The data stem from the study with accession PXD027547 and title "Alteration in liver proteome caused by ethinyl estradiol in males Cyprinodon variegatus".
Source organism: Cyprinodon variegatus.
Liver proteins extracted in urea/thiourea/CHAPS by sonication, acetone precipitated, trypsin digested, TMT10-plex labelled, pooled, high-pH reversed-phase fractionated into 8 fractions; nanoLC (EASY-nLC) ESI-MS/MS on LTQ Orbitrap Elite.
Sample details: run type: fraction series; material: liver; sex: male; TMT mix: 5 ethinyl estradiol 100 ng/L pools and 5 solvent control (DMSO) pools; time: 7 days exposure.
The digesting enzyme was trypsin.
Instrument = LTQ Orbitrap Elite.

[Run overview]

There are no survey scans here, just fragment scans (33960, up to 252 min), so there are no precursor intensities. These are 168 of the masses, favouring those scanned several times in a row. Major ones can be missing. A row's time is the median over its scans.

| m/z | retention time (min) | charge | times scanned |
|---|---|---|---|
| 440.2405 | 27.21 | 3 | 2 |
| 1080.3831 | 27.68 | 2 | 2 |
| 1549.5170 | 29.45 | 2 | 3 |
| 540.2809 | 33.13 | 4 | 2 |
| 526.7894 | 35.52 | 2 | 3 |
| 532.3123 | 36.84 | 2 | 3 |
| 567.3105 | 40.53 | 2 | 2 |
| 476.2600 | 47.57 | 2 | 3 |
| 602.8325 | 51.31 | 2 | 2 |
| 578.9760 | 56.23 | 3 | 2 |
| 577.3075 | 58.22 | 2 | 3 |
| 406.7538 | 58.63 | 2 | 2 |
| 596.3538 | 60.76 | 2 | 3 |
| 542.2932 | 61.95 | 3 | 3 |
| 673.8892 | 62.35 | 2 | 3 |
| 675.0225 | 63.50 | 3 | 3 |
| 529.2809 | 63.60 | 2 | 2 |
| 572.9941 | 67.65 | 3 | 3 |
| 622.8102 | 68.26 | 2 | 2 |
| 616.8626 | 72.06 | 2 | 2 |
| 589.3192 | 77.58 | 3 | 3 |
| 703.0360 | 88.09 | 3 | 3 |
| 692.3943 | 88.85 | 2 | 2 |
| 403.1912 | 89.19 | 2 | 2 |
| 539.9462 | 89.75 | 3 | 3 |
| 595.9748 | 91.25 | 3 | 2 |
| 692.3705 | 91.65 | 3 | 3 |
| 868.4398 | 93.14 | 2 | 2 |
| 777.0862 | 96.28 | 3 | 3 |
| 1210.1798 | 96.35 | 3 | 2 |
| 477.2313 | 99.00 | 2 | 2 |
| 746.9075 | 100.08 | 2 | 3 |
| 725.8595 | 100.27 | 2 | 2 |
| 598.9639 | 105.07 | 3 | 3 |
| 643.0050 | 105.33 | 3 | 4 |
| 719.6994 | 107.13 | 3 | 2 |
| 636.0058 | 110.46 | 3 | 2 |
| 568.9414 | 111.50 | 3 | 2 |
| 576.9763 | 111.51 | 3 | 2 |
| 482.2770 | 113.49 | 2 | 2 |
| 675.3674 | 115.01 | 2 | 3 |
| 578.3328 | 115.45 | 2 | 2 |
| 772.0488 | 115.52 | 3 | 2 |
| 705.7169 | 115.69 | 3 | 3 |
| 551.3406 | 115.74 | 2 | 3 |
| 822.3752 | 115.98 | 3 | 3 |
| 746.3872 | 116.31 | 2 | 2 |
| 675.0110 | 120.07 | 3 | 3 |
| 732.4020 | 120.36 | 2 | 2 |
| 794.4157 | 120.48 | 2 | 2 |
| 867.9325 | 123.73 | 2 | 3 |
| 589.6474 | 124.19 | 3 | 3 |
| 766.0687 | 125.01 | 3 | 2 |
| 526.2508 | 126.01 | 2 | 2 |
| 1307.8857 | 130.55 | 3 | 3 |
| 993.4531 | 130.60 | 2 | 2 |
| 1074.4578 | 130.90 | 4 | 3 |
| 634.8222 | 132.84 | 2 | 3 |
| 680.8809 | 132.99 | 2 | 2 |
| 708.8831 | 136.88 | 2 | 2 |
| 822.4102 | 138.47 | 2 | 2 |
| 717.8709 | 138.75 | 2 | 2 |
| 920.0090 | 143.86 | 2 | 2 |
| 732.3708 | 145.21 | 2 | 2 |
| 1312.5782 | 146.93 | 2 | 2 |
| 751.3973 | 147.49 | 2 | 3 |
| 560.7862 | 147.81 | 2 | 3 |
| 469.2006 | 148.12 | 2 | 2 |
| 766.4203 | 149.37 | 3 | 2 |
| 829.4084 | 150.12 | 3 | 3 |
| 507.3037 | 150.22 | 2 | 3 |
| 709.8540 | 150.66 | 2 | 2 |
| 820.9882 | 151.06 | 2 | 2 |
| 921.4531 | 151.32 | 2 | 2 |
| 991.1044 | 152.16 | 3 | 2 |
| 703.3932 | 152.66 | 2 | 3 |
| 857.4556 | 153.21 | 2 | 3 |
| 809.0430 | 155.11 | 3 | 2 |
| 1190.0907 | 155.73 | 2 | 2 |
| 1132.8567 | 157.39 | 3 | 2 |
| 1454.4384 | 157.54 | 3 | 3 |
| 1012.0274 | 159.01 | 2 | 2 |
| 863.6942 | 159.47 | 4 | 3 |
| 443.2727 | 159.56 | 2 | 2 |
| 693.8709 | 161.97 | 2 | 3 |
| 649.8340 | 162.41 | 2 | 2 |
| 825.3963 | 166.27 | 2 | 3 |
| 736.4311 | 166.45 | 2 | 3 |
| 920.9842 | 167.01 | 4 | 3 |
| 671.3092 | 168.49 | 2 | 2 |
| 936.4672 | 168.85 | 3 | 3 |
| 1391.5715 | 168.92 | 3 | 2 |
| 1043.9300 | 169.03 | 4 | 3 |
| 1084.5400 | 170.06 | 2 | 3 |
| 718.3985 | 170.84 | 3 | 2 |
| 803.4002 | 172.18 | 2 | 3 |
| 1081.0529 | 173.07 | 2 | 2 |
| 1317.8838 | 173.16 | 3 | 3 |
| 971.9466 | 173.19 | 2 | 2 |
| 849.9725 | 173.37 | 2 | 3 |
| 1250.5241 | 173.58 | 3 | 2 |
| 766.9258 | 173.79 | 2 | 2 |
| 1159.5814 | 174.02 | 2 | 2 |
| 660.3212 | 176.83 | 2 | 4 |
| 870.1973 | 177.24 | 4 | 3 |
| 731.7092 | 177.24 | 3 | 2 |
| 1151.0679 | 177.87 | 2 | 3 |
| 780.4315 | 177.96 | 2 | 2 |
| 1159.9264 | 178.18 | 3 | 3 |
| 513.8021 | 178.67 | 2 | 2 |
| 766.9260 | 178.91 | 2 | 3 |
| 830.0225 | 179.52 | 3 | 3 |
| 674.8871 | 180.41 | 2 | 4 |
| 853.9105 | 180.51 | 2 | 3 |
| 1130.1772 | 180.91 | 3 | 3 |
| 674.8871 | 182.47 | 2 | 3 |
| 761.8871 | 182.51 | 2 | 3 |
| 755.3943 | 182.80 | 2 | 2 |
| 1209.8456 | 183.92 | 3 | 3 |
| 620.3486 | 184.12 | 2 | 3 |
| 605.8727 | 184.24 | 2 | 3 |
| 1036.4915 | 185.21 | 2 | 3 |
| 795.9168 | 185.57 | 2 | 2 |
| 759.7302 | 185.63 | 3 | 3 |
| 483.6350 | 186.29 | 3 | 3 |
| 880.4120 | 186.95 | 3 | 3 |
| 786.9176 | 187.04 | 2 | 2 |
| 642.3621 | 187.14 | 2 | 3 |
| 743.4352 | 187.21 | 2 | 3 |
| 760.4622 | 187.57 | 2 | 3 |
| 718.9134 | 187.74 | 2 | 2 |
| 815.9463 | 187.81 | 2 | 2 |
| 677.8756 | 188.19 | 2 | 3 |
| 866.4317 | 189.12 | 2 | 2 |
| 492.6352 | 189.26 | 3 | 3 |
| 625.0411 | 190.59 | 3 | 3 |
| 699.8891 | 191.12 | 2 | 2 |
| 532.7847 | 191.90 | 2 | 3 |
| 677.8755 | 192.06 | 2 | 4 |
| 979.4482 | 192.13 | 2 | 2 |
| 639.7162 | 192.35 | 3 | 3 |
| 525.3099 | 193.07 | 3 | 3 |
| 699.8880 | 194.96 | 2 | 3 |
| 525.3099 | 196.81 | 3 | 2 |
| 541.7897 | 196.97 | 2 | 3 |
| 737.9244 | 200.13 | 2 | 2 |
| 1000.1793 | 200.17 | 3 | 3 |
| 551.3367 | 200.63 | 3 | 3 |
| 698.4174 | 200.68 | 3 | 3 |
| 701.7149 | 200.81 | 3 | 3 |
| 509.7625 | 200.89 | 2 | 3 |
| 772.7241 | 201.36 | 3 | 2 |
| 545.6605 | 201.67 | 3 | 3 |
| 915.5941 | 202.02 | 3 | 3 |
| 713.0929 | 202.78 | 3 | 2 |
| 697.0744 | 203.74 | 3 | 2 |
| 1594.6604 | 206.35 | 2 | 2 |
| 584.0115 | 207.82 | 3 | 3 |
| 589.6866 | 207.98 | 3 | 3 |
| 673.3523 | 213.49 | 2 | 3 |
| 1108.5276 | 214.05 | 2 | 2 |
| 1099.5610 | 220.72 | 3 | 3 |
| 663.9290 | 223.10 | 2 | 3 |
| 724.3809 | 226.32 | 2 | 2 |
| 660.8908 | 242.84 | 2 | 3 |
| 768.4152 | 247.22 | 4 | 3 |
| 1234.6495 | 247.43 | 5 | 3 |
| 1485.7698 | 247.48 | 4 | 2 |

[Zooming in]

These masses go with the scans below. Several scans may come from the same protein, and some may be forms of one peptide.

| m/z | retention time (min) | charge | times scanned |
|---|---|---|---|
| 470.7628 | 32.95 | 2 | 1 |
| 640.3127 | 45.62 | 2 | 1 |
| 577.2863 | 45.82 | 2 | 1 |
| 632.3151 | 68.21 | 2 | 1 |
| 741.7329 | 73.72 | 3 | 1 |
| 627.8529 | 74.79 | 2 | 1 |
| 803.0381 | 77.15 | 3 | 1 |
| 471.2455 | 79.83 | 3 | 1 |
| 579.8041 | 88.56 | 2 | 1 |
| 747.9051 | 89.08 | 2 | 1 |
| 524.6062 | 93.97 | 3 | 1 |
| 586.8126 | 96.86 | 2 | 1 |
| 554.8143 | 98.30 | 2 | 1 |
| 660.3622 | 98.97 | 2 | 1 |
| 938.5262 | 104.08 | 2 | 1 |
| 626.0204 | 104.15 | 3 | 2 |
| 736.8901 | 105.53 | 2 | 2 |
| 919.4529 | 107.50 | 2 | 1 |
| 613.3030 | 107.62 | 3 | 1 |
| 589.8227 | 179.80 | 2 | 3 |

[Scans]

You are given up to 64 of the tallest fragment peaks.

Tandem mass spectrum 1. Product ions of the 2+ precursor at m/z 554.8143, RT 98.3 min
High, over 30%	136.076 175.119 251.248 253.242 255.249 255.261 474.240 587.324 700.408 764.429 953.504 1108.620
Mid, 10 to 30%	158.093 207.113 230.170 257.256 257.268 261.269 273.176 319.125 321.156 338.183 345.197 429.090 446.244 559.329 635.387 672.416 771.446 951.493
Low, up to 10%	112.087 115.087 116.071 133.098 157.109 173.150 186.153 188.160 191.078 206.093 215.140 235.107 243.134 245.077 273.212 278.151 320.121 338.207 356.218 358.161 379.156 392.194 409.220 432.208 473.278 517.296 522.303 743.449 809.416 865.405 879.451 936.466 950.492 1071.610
Interpretation: (+229.16)-DELLAYR, secure, 99%
From: N-acetyltaurine hydrolase (A0A3Q2EGX4)
Annotation:
m/z 175.119: y1
m/z 338.183: y2
m/z 409.220: y3
m/z 522.303: y4
m/z 635.387: y5
m/z 764.429: y6
m/z 345.197: b1
m/z 474.240: b2
m/z 587.324: b3
m/z 700.408: b4
m/z 771.446: b5
m/z 157.109: y1-H2O
m/z 158.093: y1-NH3
m/z 321.156: y2-NH3
m/z 392.194: y3-NH3
m/z 446.244: a2
m/z 559.329: a3
m/z 672.416: a4
m/z 743.449: a5
m/z 1108.620: prec
m/z 207.113: int AY-CO
m/z 215.140: int EL-CO
m/z 235.107: int AY
m/z 243.134: int EL
m/z 338.207: int ELL-H2O
m/z 356.218: int ELL
m/z 112.087: immonium R-NH3
m/z 136.076: immonium Y
m/z 230.170: whole tag

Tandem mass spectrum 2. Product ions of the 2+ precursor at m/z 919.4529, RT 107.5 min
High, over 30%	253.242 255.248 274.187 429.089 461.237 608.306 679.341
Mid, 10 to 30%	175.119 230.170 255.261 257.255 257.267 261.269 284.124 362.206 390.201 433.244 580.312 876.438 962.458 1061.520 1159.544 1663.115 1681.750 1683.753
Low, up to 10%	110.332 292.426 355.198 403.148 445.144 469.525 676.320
Interpretation: (+229.16)-C(+57.02)AFAPADVTSEADVR, secure, 99%
From: 3-hydroxyacyl-CoA dehydrogenase type-2 (A0A3Q2DZR4)
Annotation:
m/z 175.119: y1
m/z 274.187: y2
m/z 676.320: y6
m/z 876.438: y8
m/z 1159.544: y11
m/z 390.201: b1
m/z 461.237: b2
m/z 608.306: b3
m/z 679.341: b4
m/z 962.458: b7
m/z 1061.520: b8
m/z 362.206: a1
m/z 433.244: a2
m/z 580.312: a3
m/z 284.124: int PAD
m/z 403.148: int SEAD
m/z 230.170: whole tag

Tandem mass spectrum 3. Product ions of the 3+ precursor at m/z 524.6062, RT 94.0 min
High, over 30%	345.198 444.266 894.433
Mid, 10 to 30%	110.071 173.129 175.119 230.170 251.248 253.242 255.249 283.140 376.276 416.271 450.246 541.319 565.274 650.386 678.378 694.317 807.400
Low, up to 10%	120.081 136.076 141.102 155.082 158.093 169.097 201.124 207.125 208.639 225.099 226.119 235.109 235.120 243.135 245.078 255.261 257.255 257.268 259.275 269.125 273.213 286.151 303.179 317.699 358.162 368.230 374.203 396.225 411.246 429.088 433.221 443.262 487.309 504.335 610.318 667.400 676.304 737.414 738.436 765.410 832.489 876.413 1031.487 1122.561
Interpretation: (+229.16)-DVPHSLEDFQR, secure, 99%
From: 3-hydroxyacyl-CoA dehydrogenase type-2 (A0A3Q2DZR4)
Annotation:
m/z 175.119: y1
m/z 303.179: y2
m/z 450.246: y3
m/z 565.274: y4
m/z 283.140: y4²⁺
m/z 694.317: y5
m/z 807.400: y6
m/z 894.433: y7
m/z 1031.487: y8
m/z 345.198: b1
m/z 444.266: b2
m/z 541.319: b3
m/z 678.378: b4
m/z 765.410: b5
m/z 1122.561: b8
m/z 158.093: y1-NH3
m/z 286.151: y2-NH3
m/z 433.221: y3-NH3
m/z 676.304: y5-H2O
m/z 374.203: b5-H2O²⁺
m/z 416.271: a2
m/z 650.386: a4
m/z 737.414: a5
m/z 173.129: int SL-CO
m/z 201.124: int SL
m/z 207.125: int PH-CO
m/z 225.099: int HS
m/z 235.120: int PH
m/z 243.135: int LE
m/z 245.078: int ED
m/z 358.162: int LED
m/z 110.071: immonium H
m/z 120.081: immonium F
m/z 230.170: whole tag

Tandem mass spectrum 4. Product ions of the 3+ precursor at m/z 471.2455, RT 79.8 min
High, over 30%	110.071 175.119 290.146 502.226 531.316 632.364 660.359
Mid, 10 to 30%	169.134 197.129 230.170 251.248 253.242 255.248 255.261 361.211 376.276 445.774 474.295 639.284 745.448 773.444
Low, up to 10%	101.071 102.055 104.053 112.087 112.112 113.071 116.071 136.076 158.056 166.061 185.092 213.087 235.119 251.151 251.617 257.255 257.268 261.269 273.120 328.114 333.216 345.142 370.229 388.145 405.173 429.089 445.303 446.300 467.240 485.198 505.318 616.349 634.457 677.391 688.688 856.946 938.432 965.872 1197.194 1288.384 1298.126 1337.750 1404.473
Interpretation: (+229.16)-MIGELHPDDR, secure, 99%
From: Cytochrome b5 (A0A3Q2CMW9)
Annotation:
m/z 175.119: y1
m/z 290.146: y2
m/z 405.173: y3
m/z 502.226: y4
m/z 251.617: y4²⁺
m/z 639.284: y5
m/z 938.432: y8
m/z 361.211: b1
m/z 474.295: b2
m/z 531.316: b3
m/z 660.359: b4
m/z 773.444: b5
m/z 273.120: y2-NH3
m/z 388.145: y3-NH3
m/z 485.198: y4-NH3
m/z 333.216: a1
m/z 446.300: a2
m/z 632.364: a4
m/z 745.448: a5
m/z 185.092: int PD-CO
m/z 213.087: int PD
m/z 235.119: int HP
m/z 251.151: int LH
m/z 328.114: int PDD
m/z 102.055: immonium E
m/z 104.053: immonium M
m/z 110.071: immonium H
m/z 112.087: immonium R-NH3
m/z 230.170: whole tag

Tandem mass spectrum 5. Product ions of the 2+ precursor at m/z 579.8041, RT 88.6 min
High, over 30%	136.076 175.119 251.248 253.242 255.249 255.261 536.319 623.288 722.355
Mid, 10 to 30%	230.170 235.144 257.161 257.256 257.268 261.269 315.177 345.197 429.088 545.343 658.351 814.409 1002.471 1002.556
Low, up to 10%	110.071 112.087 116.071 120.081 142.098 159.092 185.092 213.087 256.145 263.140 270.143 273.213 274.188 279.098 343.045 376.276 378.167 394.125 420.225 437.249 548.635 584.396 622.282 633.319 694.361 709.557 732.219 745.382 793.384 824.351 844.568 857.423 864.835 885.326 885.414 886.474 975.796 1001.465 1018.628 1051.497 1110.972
Interpretation: (+229.16)-DYDVYVR, probable, 95%
From: choline-phosphate cytidylyltransferase (A0A3Q2EFL9)
Annotation:
m/z 175.119: y1
m/z 274.188: y2
m/z 437.249: y3
m/z 536.319: y4
m/z 814.409: y6
m/z 345.197: b1
m/z 623.288: b3
m/z 722.355: b4
m/z 885.414: b5
m/z 257.161: y2-NH3
m/z 420.225: y3-NH3
m/z 694.361: a4
m/z 857.423: a5
m/z 378.167: int YDV
m/z 112.087: immonium R-NH3
m/z 136.076: immonium Y
m/z 230.170: whole tag

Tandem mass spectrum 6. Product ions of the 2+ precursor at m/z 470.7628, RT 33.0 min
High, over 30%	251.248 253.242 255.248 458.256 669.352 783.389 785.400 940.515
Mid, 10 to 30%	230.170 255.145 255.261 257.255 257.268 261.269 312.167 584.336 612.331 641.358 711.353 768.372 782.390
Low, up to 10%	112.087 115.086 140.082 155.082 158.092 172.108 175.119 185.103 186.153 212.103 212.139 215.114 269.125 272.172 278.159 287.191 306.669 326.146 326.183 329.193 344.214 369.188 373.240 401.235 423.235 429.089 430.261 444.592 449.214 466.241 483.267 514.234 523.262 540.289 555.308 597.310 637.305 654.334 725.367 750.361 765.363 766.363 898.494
Interpretation: (+229.16)-GGGGPGGPR, secure, 99%
From: Eukaryotic translation initiation factor 4H (A0A3Q2GQT0)
Annotation:
m/z 175.119: y1
m/z 272.172: y2
m/z 329.193: y3
m/z 483.267: y5
m/z 540.289: y6
m/z 597.310: y7
m/z 654.334: y8
m/z 287.191: b1
m/z 344.214: b2
m/z 401.235: b3
m/z 458.256: b4
m/z 555.308: b5
m/z 612.331: b6
m/z 669.352: b7
m/z 158.092: y1-NH3
m/z 255.145: y2-NH3
m/z 312.167: y3-NH3
m/z 369.188: y4-NH3
m/z 466.241: y5-NH3
m/z 523.262: y6-NH3
m/z 637.305: y8-NH3
m/z 373.240: a3
m/z 430.261: a4
m/z 584.336: a6
m/z 641.358: a7
m/z 940.515: prec
m/z 212.103: int GGP
m/z 269.125: int GGGP
m/z 112.087: immonium R-NH3
m/z 230.170: whole tag

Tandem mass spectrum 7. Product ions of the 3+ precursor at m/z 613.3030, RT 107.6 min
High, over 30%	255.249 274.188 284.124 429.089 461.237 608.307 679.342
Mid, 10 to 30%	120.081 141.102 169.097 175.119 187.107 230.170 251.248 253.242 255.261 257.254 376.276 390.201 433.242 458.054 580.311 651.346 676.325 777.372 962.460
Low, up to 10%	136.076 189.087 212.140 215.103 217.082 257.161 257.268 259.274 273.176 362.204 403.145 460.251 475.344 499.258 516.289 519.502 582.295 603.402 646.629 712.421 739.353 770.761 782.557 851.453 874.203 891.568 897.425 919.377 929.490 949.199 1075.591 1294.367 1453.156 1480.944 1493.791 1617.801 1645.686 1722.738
Same neutral mass as scan 2, in a different charge state and at about the same time. Shared peaks include that scan's b1, b2, b3, b4, b7, y1, y2 and y6.
Interpretation: (+229.16)-C(+57.02)AFAPADVTSEADVR, secure, 99%
From: 3-hydroxyacyl-CoA dehydrogenase type-2 (A0A3Q2DZR4)
Annotation:
m/z 175.119: y1
m/z 274.188: y2
m/z 460.251: y4
m/z 676.325: y6
m/z 777.372: y7
m/z 390.201: b1
m/z 461.237: b2
m/z 608.307: b3
m/z 679.342: b4
m/z 962.460: b7
m/z 257.161: y2-NH3
m/z 362.204: a1
m/z 433.242: a2
m/z 580.311: a3
m/z 651.346: a4
m/z 141.102: int AP-CO
m/z 169.097: int AP
m/z 187.107: int DV-CO
m/z 189.087: int TS
m/z 215.103: int DV
m/z 217.082: int SE
m/z 284.124: int PAD
m/z 403.145: int SEAD
m/z 120.081: immonium F
m/z 230.170: whole tag

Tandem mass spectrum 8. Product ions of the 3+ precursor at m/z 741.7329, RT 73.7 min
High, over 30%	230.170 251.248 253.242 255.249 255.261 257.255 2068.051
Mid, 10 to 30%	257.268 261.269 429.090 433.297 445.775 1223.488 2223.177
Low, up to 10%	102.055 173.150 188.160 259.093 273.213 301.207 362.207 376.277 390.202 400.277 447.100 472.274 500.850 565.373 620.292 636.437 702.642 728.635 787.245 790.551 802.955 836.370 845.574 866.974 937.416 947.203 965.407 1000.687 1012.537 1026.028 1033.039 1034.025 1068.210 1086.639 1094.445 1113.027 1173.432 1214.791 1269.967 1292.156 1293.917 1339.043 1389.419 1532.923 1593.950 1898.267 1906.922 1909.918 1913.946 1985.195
Interpretation: (+229.16)-C(+57.02)TESEEEEPIK(+229.16)GK(+229.16), probable, 90%
From: Ubiquitin carboxyl-terminal hydrolase (A0A3Q2G4A6)
Annotation:
m/z 376.277: y1
m/z 433.297: y2
m/z 790.551: y3
m/z 1000.687: y5
m/z 500.850: y5²⁺
m/z 565.373: y6²⁺
m/z 866.974: y11²⁺
m/z 390.202: b1
m/z 620.292: b3
m/z 836.370: b5
m/z 965.407: b6
m/z 1094.445: b7
m/z 1223.488: b8
m/z 362.207: a1
m/z 937.416: a6
m/z 2223.177: prec
m/z 102.055: immonium E
m/z 230.170: whole tag

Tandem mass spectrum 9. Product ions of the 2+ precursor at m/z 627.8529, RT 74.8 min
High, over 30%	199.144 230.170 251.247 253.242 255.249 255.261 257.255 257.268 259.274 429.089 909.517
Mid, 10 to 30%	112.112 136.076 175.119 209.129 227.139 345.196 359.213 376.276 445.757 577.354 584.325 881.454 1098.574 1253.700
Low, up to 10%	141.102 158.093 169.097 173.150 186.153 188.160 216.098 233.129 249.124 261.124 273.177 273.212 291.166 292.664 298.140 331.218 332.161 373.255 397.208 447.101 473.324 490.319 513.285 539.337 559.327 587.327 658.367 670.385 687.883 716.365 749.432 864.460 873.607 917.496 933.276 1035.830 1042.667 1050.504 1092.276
Interpretation: (+229.16)-DPAAPAEVVR picked at isotope +1, probable, 90%
From: N-acetyltaurine hydrolase (A0A3Q2EGX4)
Annotation:
m/z 175.119: y1
m/z 373.255: y3
m/z 670.385: y6
m/z 909.517: y9
m/z 345.196: b1
m/z 513.285: b3
m/z 584.325: b4
m/z 881.454: b7
m/z 158.093: y1-NH3
m/z 1253.700: prec
m/z 230.170: whole tag

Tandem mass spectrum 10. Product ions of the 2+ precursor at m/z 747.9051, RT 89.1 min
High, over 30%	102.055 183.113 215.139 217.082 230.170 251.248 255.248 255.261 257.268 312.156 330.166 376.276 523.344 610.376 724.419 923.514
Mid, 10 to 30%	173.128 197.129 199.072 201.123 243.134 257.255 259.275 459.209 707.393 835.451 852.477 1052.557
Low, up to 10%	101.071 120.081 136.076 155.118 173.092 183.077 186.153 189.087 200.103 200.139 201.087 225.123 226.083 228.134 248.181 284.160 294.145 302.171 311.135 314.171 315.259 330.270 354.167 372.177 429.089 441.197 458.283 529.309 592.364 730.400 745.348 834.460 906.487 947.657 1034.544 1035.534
Interpretation: LSEIEAQNSFK(+229.16), secure, 99%
From: Cytochrome b5 (A0A3Q2CMW9)
Annotation:
m/z 376.276: y1
m/z 523.344: y2
m/z 610.376: y3
m/z 724.419: y4
m/z 852.477: y5
m/z 923.514: y6
m/z 1052.557: y7
m/z 201.123: b2
m/z 330.166: b3
m/z 592.364: y3-H2O
m/z 707.393: y4-NH3
m/z 834.460: y5-H2O
m/z 835.451: y5-NH3
m/z 906.487: y6-NH3
m/z 1034.544: y7-H2O
m/z 1035.534: y7-NH3
m/z 183.113: b2-H2O
m/z 312.156: b3-H2O
m/z 173.128: a2
m/z 302.171: a3
m/z 173.092: int EA-CO
m/z 183.077: int EA-H2O
m/z 189.087: int SE-CO
m/z 199.072: int SE-H2O
m/z 200.103: int AQ
m/z 201.087: int EA
m/z 215.139: int EI-CO
m/z 217.082: int SE
m/z 225.123: int EI-H2O
m/z 243.134: int EI
m/z 314.171: int IEA
m/z 354.167: int EIE-H2O
m/z 372.177: int EIE
m/z 459.209: int SEIE
m/z 101.071: immonium Q
m/z 102.055: immonium E
m/z 120.081: immonium F
m/z 230.170: whole tag

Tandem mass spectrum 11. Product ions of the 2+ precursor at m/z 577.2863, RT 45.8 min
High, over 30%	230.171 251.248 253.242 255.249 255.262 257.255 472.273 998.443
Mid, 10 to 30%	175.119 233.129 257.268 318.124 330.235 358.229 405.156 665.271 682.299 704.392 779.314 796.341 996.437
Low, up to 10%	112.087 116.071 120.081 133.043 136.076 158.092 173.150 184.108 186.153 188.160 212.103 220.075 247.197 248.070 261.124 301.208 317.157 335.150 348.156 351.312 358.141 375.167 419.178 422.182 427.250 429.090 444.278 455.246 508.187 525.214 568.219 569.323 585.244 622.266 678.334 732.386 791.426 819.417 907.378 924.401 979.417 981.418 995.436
Interpretation: (+229.16)-QNPYSC(+57.02)R, secure, 99%
From: N-acetyltaurine hydrolase (A0A3Q2EGX4)
Annotation:
m/z 175.119: y1
m/z 335.150: y2
m/z 422.182: y3
m/z 585.244: y4
m/z 682.299: y5
m/z 796.341: y6
m/z 358.229: b1
m/z 472.273: b2
m/z 569.323: b3
m/z 732.386: b4
m/z 819.417: b5
m/z 158.092: y1-NH3
m/z 318.124: y2-NH3
m/z 405.156: y3-NH3
m/z 568.219: y4-NH3
m/z 665.271: y5-NH3
m/z 779.314: y6-NH3
m/z 455.246: b2-NH3
m/z 330.235: a1
m/z 444.278: a2
m/z 704.392: a4
m/z 791.426: a5
m/z 348.156: int PYS
m/z 375.167: int NPY
m/z 508.187: int PYSC(+57.02)
m/z 112.087: immonium R-NH3
m/z 133.043: immonium C(cam)
m/z 136.076: immonium Y
m/z 230.171: whole tag

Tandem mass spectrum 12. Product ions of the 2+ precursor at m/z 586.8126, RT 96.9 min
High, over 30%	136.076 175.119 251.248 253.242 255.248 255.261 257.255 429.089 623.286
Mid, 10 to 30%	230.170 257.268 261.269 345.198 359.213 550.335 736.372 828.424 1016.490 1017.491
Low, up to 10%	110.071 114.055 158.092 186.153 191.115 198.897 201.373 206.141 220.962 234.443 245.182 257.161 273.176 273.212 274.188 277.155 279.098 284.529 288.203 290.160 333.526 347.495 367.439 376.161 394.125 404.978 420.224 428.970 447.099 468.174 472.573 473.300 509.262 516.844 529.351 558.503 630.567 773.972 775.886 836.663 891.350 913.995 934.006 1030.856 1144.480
Interpretation: (+229.16)-DYDIYVR, probable, 90%
From: a variant or close relative of choline-phosphate cytidylyltransferase (A0A3Q2EFL9)
Annotation:
m/z 175.119: y1
m/z 274.188: y2
m/z 550.335: y4
m/z 828.424: y6
m/z 345.198: b1
m/z 623.286: b3
m/z 736.372: b4
m/z 158.092: y1-NH3
m/z 257.161: y2-NH3
m/z 420.224: y3-NH3
m/z 136.076: immonium Y
m/z 230.170: whole tag

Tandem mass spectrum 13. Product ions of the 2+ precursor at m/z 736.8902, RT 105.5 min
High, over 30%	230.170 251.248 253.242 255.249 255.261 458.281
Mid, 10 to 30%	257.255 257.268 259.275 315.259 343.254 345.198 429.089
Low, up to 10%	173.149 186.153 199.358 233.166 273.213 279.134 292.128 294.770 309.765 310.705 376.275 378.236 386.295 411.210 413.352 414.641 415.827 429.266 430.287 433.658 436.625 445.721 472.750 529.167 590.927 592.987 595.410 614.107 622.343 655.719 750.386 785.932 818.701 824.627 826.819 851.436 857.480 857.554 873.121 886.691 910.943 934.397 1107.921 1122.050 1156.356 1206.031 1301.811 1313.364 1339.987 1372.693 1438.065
Interpretation: (+229.16)-DLYETMDK(+229.16), uncertain, 40%
From: Ubiquitin carboxyl-terminal hydrolase (A0A3Q2G4A6), if the peptide is right
Annotation:
m/z 376.275: y1
m/z 622.343: y3
m/z 345.198: b1
m/z 458.281: b2
m/z 750.386: b4
m/z 851.436: b5
m/z 430.287: a2
m/z 230.170: whole tag

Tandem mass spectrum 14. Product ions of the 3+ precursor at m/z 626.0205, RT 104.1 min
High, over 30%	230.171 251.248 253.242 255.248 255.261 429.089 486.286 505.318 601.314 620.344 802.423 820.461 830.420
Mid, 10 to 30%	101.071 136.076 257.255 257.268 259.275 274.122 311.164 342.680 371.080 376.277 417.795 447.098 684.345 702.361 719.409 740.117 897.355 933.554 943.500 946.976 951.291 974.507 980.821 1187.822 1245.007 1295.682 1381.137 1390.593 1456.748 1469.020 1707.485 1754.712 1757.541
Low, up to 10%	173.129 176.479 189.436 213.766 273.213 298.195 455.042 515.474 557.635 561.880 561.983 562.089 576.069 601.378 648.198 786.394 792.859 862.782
Interpretation: (+229.16)-AGQDTQLITVDEK(+229.16), secure, 99%
From: NADH dehydrogenase [ubiquinone] iron-sulfur protein 4, mitochondrial (A0A3Q2G3K4)
Annotation:
m/z 376.277: y1
m/z 505.318: y2
m/z 620.344: y3
m/z 719.409: y4
m/z 820.461: y5
m/z 486.286: b3
m/z 601.314: b4
m/z 702.361: b5
m/z 830.420: b6
m/z 943.500: b7
m/z 684.345: b5-H2O
m/z 273.213: a1
m/z 802.423: a6
m/z 101.071: immonium Q
m/z 230.171: whole tag

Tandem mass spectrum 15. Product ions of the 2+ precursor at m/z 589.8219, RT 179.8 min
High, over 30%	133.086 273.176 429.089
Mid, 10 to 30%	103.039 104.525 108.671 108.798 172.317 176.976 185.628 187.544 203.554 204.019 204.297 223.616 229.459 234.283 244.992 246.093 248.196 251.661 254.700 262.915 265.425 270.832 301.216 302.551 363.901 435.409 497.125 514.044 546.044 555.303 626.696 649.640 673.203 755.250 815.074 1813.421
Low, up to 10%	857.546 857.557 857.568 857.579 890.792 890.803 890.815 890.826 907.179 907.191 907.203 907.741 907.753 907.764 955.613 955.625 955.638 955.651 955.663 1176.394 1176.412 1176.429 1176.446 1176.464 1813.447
Interpretation: no peptide assigned

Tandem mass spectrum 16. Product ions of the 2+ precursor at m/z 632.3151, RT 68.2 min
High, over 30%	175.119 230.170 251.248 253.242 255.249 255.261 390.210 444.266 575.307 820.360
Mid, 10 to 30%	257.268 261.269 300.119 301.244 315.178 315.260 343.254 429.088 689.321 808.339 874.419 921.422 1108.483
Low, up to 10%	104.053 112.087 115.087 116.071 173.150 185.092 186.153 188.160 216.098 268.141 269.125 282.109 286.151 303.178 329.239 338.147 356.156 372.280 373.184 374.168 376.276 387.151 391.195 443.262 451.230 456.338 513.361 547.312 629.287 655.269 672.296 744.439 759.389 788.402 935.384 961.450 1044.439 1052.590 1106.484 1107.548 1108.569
Interpretation: (+229.16)-VDMPSDSQR, secure, 99%
From: N-acetyltaurine hydrolase (A0A3Q2EGX4)
Annotation:
m/z 175.119: y1
m/z 303.178: y2
m/z 390.210: y3
m/z 689.321: y6
m/z 820.360: y7
m/z 935.384: y8
m/z 329.239: b1
m/z 444.266: b2
m/z 575.307: b3
m/z 759.389: b5
m/z 874.419: b6
m/z 961.450: b7
m/z 286.151: y2-NH3
m/z 373.184: y3-NH3
m/z 672.296: y6-NH3
m/z 301.244: a1
m/z 547.312: a3
m/z 282.109: int PSD-H2O
m/z 300.119: int PSD
m/z 387.151: int PSDS
m/z 104.053: immonium M
m/z 112.087: immonium R-NH3
m/z 230.170: whole tag

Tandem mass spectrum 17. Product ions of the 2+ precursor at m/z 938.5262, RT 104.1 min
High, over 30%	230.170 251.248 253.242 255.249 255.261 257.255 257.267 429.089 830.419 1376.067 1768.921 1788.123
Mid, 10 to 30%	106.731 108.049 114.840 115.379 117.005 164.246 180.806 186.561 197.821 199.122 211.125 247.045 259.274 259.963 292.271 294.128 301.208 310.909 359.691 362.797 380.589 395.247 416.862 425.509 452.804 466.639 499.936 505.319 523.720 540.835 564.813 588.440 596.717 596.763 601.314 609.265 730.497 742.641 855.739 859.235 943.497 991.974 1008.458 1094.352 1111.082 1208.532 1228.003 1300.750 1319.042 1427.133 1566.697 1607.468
The same neutral mass as scan 14, at another charge and at about the same time. Shared peaks include that scan's b4, b6, b7 and y2.
Interpretation: (+229.16)-AGQDTQLITVDEK(+229.16), probable, 90%
From: NADH dehydrogenase [ubiquinone] iron-sulfur protein 4, mitochondrial (A0A3Q2G3K4)
Annotation:
m/z 505.319: y2
m/z 301.208: b1
m/z 601.314: b4
m/z 830.419: b6
m/z 943.497: b7
m/z 230.170: whole tag

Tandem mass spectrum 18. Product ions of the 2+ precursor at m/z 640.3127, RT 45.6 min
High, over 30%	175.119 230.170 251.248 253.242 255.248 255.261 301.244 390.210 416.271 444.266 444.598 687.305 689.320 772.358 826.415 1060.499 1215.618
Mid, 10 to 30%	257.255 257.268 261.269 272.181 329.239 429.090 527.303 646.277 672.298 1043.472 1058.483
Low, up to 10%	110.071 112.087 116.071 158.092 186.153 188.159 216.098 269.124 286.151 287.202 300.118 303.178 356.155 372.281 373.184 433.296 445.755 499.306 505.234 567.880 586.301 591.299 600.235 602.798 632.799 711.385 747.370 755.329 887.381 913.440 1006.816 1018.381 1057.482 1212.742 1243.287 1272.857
Compared with scan 16, the neutral mass is about 16.00 Da heavier. The peaks in common include that scan's b1, b2, y1, y2, y3 and y6. Shifted by that mass: scan 16's b3 to 591.299.
Interpretation: (+229.16)-VDM(+15.99)PSDSQR, secure, 99%
From: N-acetyltaurine hydrolase (A0A3Q2EGX4)
Annotation:
m/z 175.119: y1
m/z 303.178: y2
m/z 390.210: y3
m/z 505.234: y4
m/z 689.320: y6
m/z 329.239: b1
m/z 444.266: b2
m/z 591.299: b3
m/z 158.092: y1-NH3
m/z 286.151: y2-NH3
m/z 373.184: y3-NH3
m/z 672.298: y6-NH3
m/z 772.358: y7-CH4SO
m/z 887.381: y8-CH4SO
m/z 527.303: b3-CH4SO
m/z 711.385: b5-CH4SO
m/z 826.415: b6-CH4SO
m/z 301.244: a1
m/z 416.271: a2
m/z 300.118: int PSD
m/z 112.087: immonium R-NH3
m/z 230.170: whole tag

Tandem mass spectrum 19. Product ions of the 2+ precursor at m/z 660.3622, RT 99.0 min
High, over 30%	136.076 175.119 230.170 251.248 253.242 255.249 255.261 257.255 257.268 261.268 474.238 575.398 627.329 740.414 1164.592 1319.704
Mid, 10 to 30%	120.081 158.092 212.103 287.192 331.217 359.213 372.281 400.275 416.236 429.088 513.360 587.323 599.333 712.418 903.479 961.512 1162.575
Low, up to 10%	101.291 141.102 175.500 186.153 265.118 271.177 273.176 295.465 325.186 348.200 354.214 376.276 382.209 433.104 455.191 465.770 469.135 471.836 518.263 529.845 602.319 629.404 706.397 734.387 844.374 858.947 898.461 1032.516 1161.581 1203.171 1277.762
Interpretation: (+229.16)-EGPNIYELR, secure, 99%
From: Nipsnap homolog 2 (A0A3Q2DW47)
Annotation:
m/z 175.119: y1
m/z 961.512: y8
m/z 359.213: b1
m/z 416.236: b2
m/z 627.329: b4
m/z 740.414: b5
m/z 903.479: b6
m/z 1032.516: b7
m/z 158.092: y1-NH3
m/z 271.177: y2-NH3
m/z 331.217: a1
m/z 599.333: a4
m/z 712.418: a5
m/z 325.186: int PNI
m/z 382.209: int GPNI
m/z 136.076: immonium Y
m/z 230.170: whole tag

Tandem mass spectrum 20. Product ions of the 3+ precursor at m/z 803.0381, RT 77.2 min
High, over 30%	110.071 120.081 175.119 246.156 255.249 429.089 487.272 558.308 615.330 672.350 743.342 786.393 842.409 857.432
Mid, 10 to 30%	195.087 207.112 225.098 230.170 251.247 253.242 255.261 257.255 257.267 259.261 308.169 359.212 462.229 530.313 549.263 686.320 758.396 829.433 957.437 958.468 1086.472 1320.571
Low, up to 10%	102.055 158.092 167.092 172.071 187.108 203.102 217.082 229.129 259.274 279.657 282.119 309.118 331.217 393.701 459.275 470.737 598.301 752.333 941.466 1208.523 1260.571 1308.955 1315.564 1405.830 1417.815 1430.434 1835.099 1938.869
Interpretation: (+229.16)-EQAGGNATESFEDVGHSTDAR, secure, 99%
From: Cytochrome b5 (A0A3Q2CMW9)
Annotation:
m/z 175.119: y1
m/z 246.156: y2
m/z 462.229: y4
m/z 549.263: y5
m/z 686.320: y6
m/z 743.342: y7
m/z 842.409: y8
m/z 957.437: y9
m/z 1086.472: y10
m/z 1320.571: y12
m/z 359.212: b1
m/z 487.272: b2
m/z 558.308: b3
m/z 615.330: b4
m/z 672.350: b5
m/z 786.393: b6
m/z 857.432: b7
m/z 158.092: y1-NH3
m/z 229.129: y2-NH3
m/z 598.301: b4-NH3
m/z 331.217: a1
m/z 459.275: a2
m/z 530.313: a3
m/z 758.396: a6
m/z 829.433: a7
m/z 167.092: int GH-CO
m/z 172.071: int GN
m/z 195.087: int GH
m/z 217.082: int ES
m/z 225.098: int HS
m/z 282.119: int GHS
m/z 102.055: immonium E
m/z 110.071: immonium H
m/z 120.081: immonium F
m/z 230.170: whole tag

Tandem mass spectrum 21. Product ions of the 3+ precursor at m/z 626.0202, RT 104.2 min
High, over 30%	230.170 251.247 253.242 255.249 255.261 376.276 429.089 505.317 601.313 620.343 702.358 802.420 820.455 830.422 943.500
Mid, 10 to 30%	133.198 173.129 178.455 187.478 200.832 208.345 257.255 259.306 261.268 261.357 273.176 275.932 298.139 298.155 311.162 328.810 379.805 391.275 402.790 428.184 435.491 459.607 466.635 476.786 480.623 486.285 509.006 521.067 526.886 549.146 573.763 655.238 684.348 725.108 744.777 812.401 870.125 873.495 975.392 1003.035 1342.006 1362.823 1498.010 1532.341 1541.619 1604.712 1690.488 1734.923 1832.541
The same precursor as scan 14 and at about the same time. Shared peaks include that scan's b4, b5, b6, b7, y1, y2, y3 and y5.
Interpretation: (+229.16)-AGQDTQLITVDEK(+229.16), secure, 99%
From: NADH dehydrogenase [ubiquinone] iron-sulfur protein 4, mitochondrial (A0A3Q2G3K4)
Annotation:
m/z 376.276: y1
m/z 505.317: y2
m/z 620.343: y3
m/z 820.455: y5
m/z 486.285: b3
m/z 601.313: b4
m/z 702.358: b5
m/z 830.422: b6
m/z 943.500: b7
m/z 684.348: b5-H2O
m/z 812.401: b6-H2O
m/z 802.420: a6
m/z 230.170: whole tag

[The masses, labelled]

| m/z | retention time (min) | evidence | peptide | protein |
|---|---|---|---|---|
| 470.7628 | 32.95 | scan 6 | (+229.16)-GGGGPGGPR | Eukaryotic translation initiation factor 4H (A0A3Q2GQT0) |
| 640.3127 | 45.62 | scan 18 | (+229.16)-VDM(+15.99)PSDSQR | N-acetyltaurine hydrolase (A0A3Q2EGX4) |
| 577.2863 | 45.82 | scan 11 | (+229.16)-QNPYSC(+57.02)R | N-acetyltaurine hydrolase (A0A3Q2EGX4) |
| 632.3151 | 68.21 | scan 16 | (+229.16)-VDMPSDSQR | N-acetyltaurine hydrolase (A0A3Q2EGX4) |
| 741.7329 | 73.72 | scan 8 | (+229.16)-C(+57.02)TESEEEEPIK(+229.16)GK(+229.16) | Ubiquitin carboxyl-terminal hydrolase (A0A3Q2G4A6) |
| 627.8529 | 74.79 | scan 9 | (+229.16)-DPAAPAEVVR picked at isotope +1 | N-acetyltaurine hydrolase (A0A3Q2EGX4) |
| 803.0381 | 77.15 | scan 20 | (+229.16)-EQAGGNATESFEDVGHSTDAR | Cytochrome b5 (A0A3Q2CMW9) |
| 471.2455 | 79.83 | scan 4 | (+229.16)-MIGELHPDDR | Cytochrome b5 (A0A3Q2CMW9) |
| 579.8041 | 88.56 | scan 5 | (+229.16)-DYDVYVR | choline-phosphate cytidylyltransferase (A0A3Q2EFL9) |
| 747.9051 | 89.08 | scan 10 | LSEIEAQNSFK(+229.16) | Cytochrome b5 (A0A3Q2CMW9) |
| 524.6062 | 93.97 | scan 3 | (+229.16)-DVPHSLEDFQR | 3-hydroxyacyl-CoA dehydrogenase type-2 (A0A3Q2DZR4) |
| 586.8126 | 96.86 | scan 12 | (+229.16)-DYDIYVR | a variant or close relative of choline-phosphate cytidylyltransferase (A0A3Q2EFL9) |
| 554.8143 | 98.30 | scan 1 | (+229.16)-DELLAYR | N-acetyltaurine hydrolase (A0A3Q2EGX4) |
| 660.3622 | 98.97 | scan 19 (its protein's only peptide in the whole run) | (+229.16)-EGPNIYELR | Nipsnap homolog 2 (A0A3Q2DW47) (rests on one peptide) |
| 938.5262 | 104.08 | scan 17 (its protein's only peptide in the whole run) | (+229.16)-AGQDTQLITVDEK(+229.16) | NADH dehydrogenase [ubiquinone] iron-sulfur protein 4, mitochondrial (A0A3Q2G3K4) (rests on one peptide) |
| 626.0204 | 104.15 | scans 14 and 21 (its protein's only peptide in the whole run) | (+229.16)-AGQDTQLITVDEK(+229.16) | NADH dehydrogenase [ubiquinone] iron-sulfur protein 4, mitochondrial (A0A3Q2G3K4) (rests on one peptide) |
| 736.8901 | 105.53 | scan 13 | (+229.16)-DLYETMDK(+229.16) (only a guess) | Ubiquitin carboxyl-terminal hydrolase (A0A3Q2G4A6), if the peptide is right |
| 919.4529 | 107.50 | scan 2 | (+229.16)-C(+57.02)AFAPADVTSEADVR | 3-hydroxyacyl-CoA dehydrogenase type-2 (A0A3Q2DZR4) |
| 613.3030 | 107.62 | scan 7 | (+229.16)-C(+57.02)AFAPADVTSEADVR | 3-hydroxyacyl-CoA dehydrogenase type-2 (A0A3Q2DZR4) |
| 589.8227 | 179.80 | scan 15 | unlabelled | - |

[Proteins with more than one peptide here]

- Scans 1, 9, 11, 16 and 18: 4 peptides of N-acetyltaurine hydrolase (A0A3Q2EGX4). These scans cover residues 62-68, 82-88, 205-214 and 269-277 of its 349 residues.
- Scans 2, 3 and 7: 2 peptides of 3-hydroxyacyl-CoA dehydrogenase type-2 (A0A3Q2DZR4). These scans cover residues 57-71 and 105-115 of its 260 residues.
- Scans 4, 10 and 20: 3 peptides of Cytochrome b5 (A0A3Q2CMW9). These scans cover residues 17-27, 56-76 and 83-92 of its 137 residues.
- Scans 5 and 12: 2 peptides of choline-phosphate cytidylyltransferase (A0A3Q2EFL9) or of its close relatives.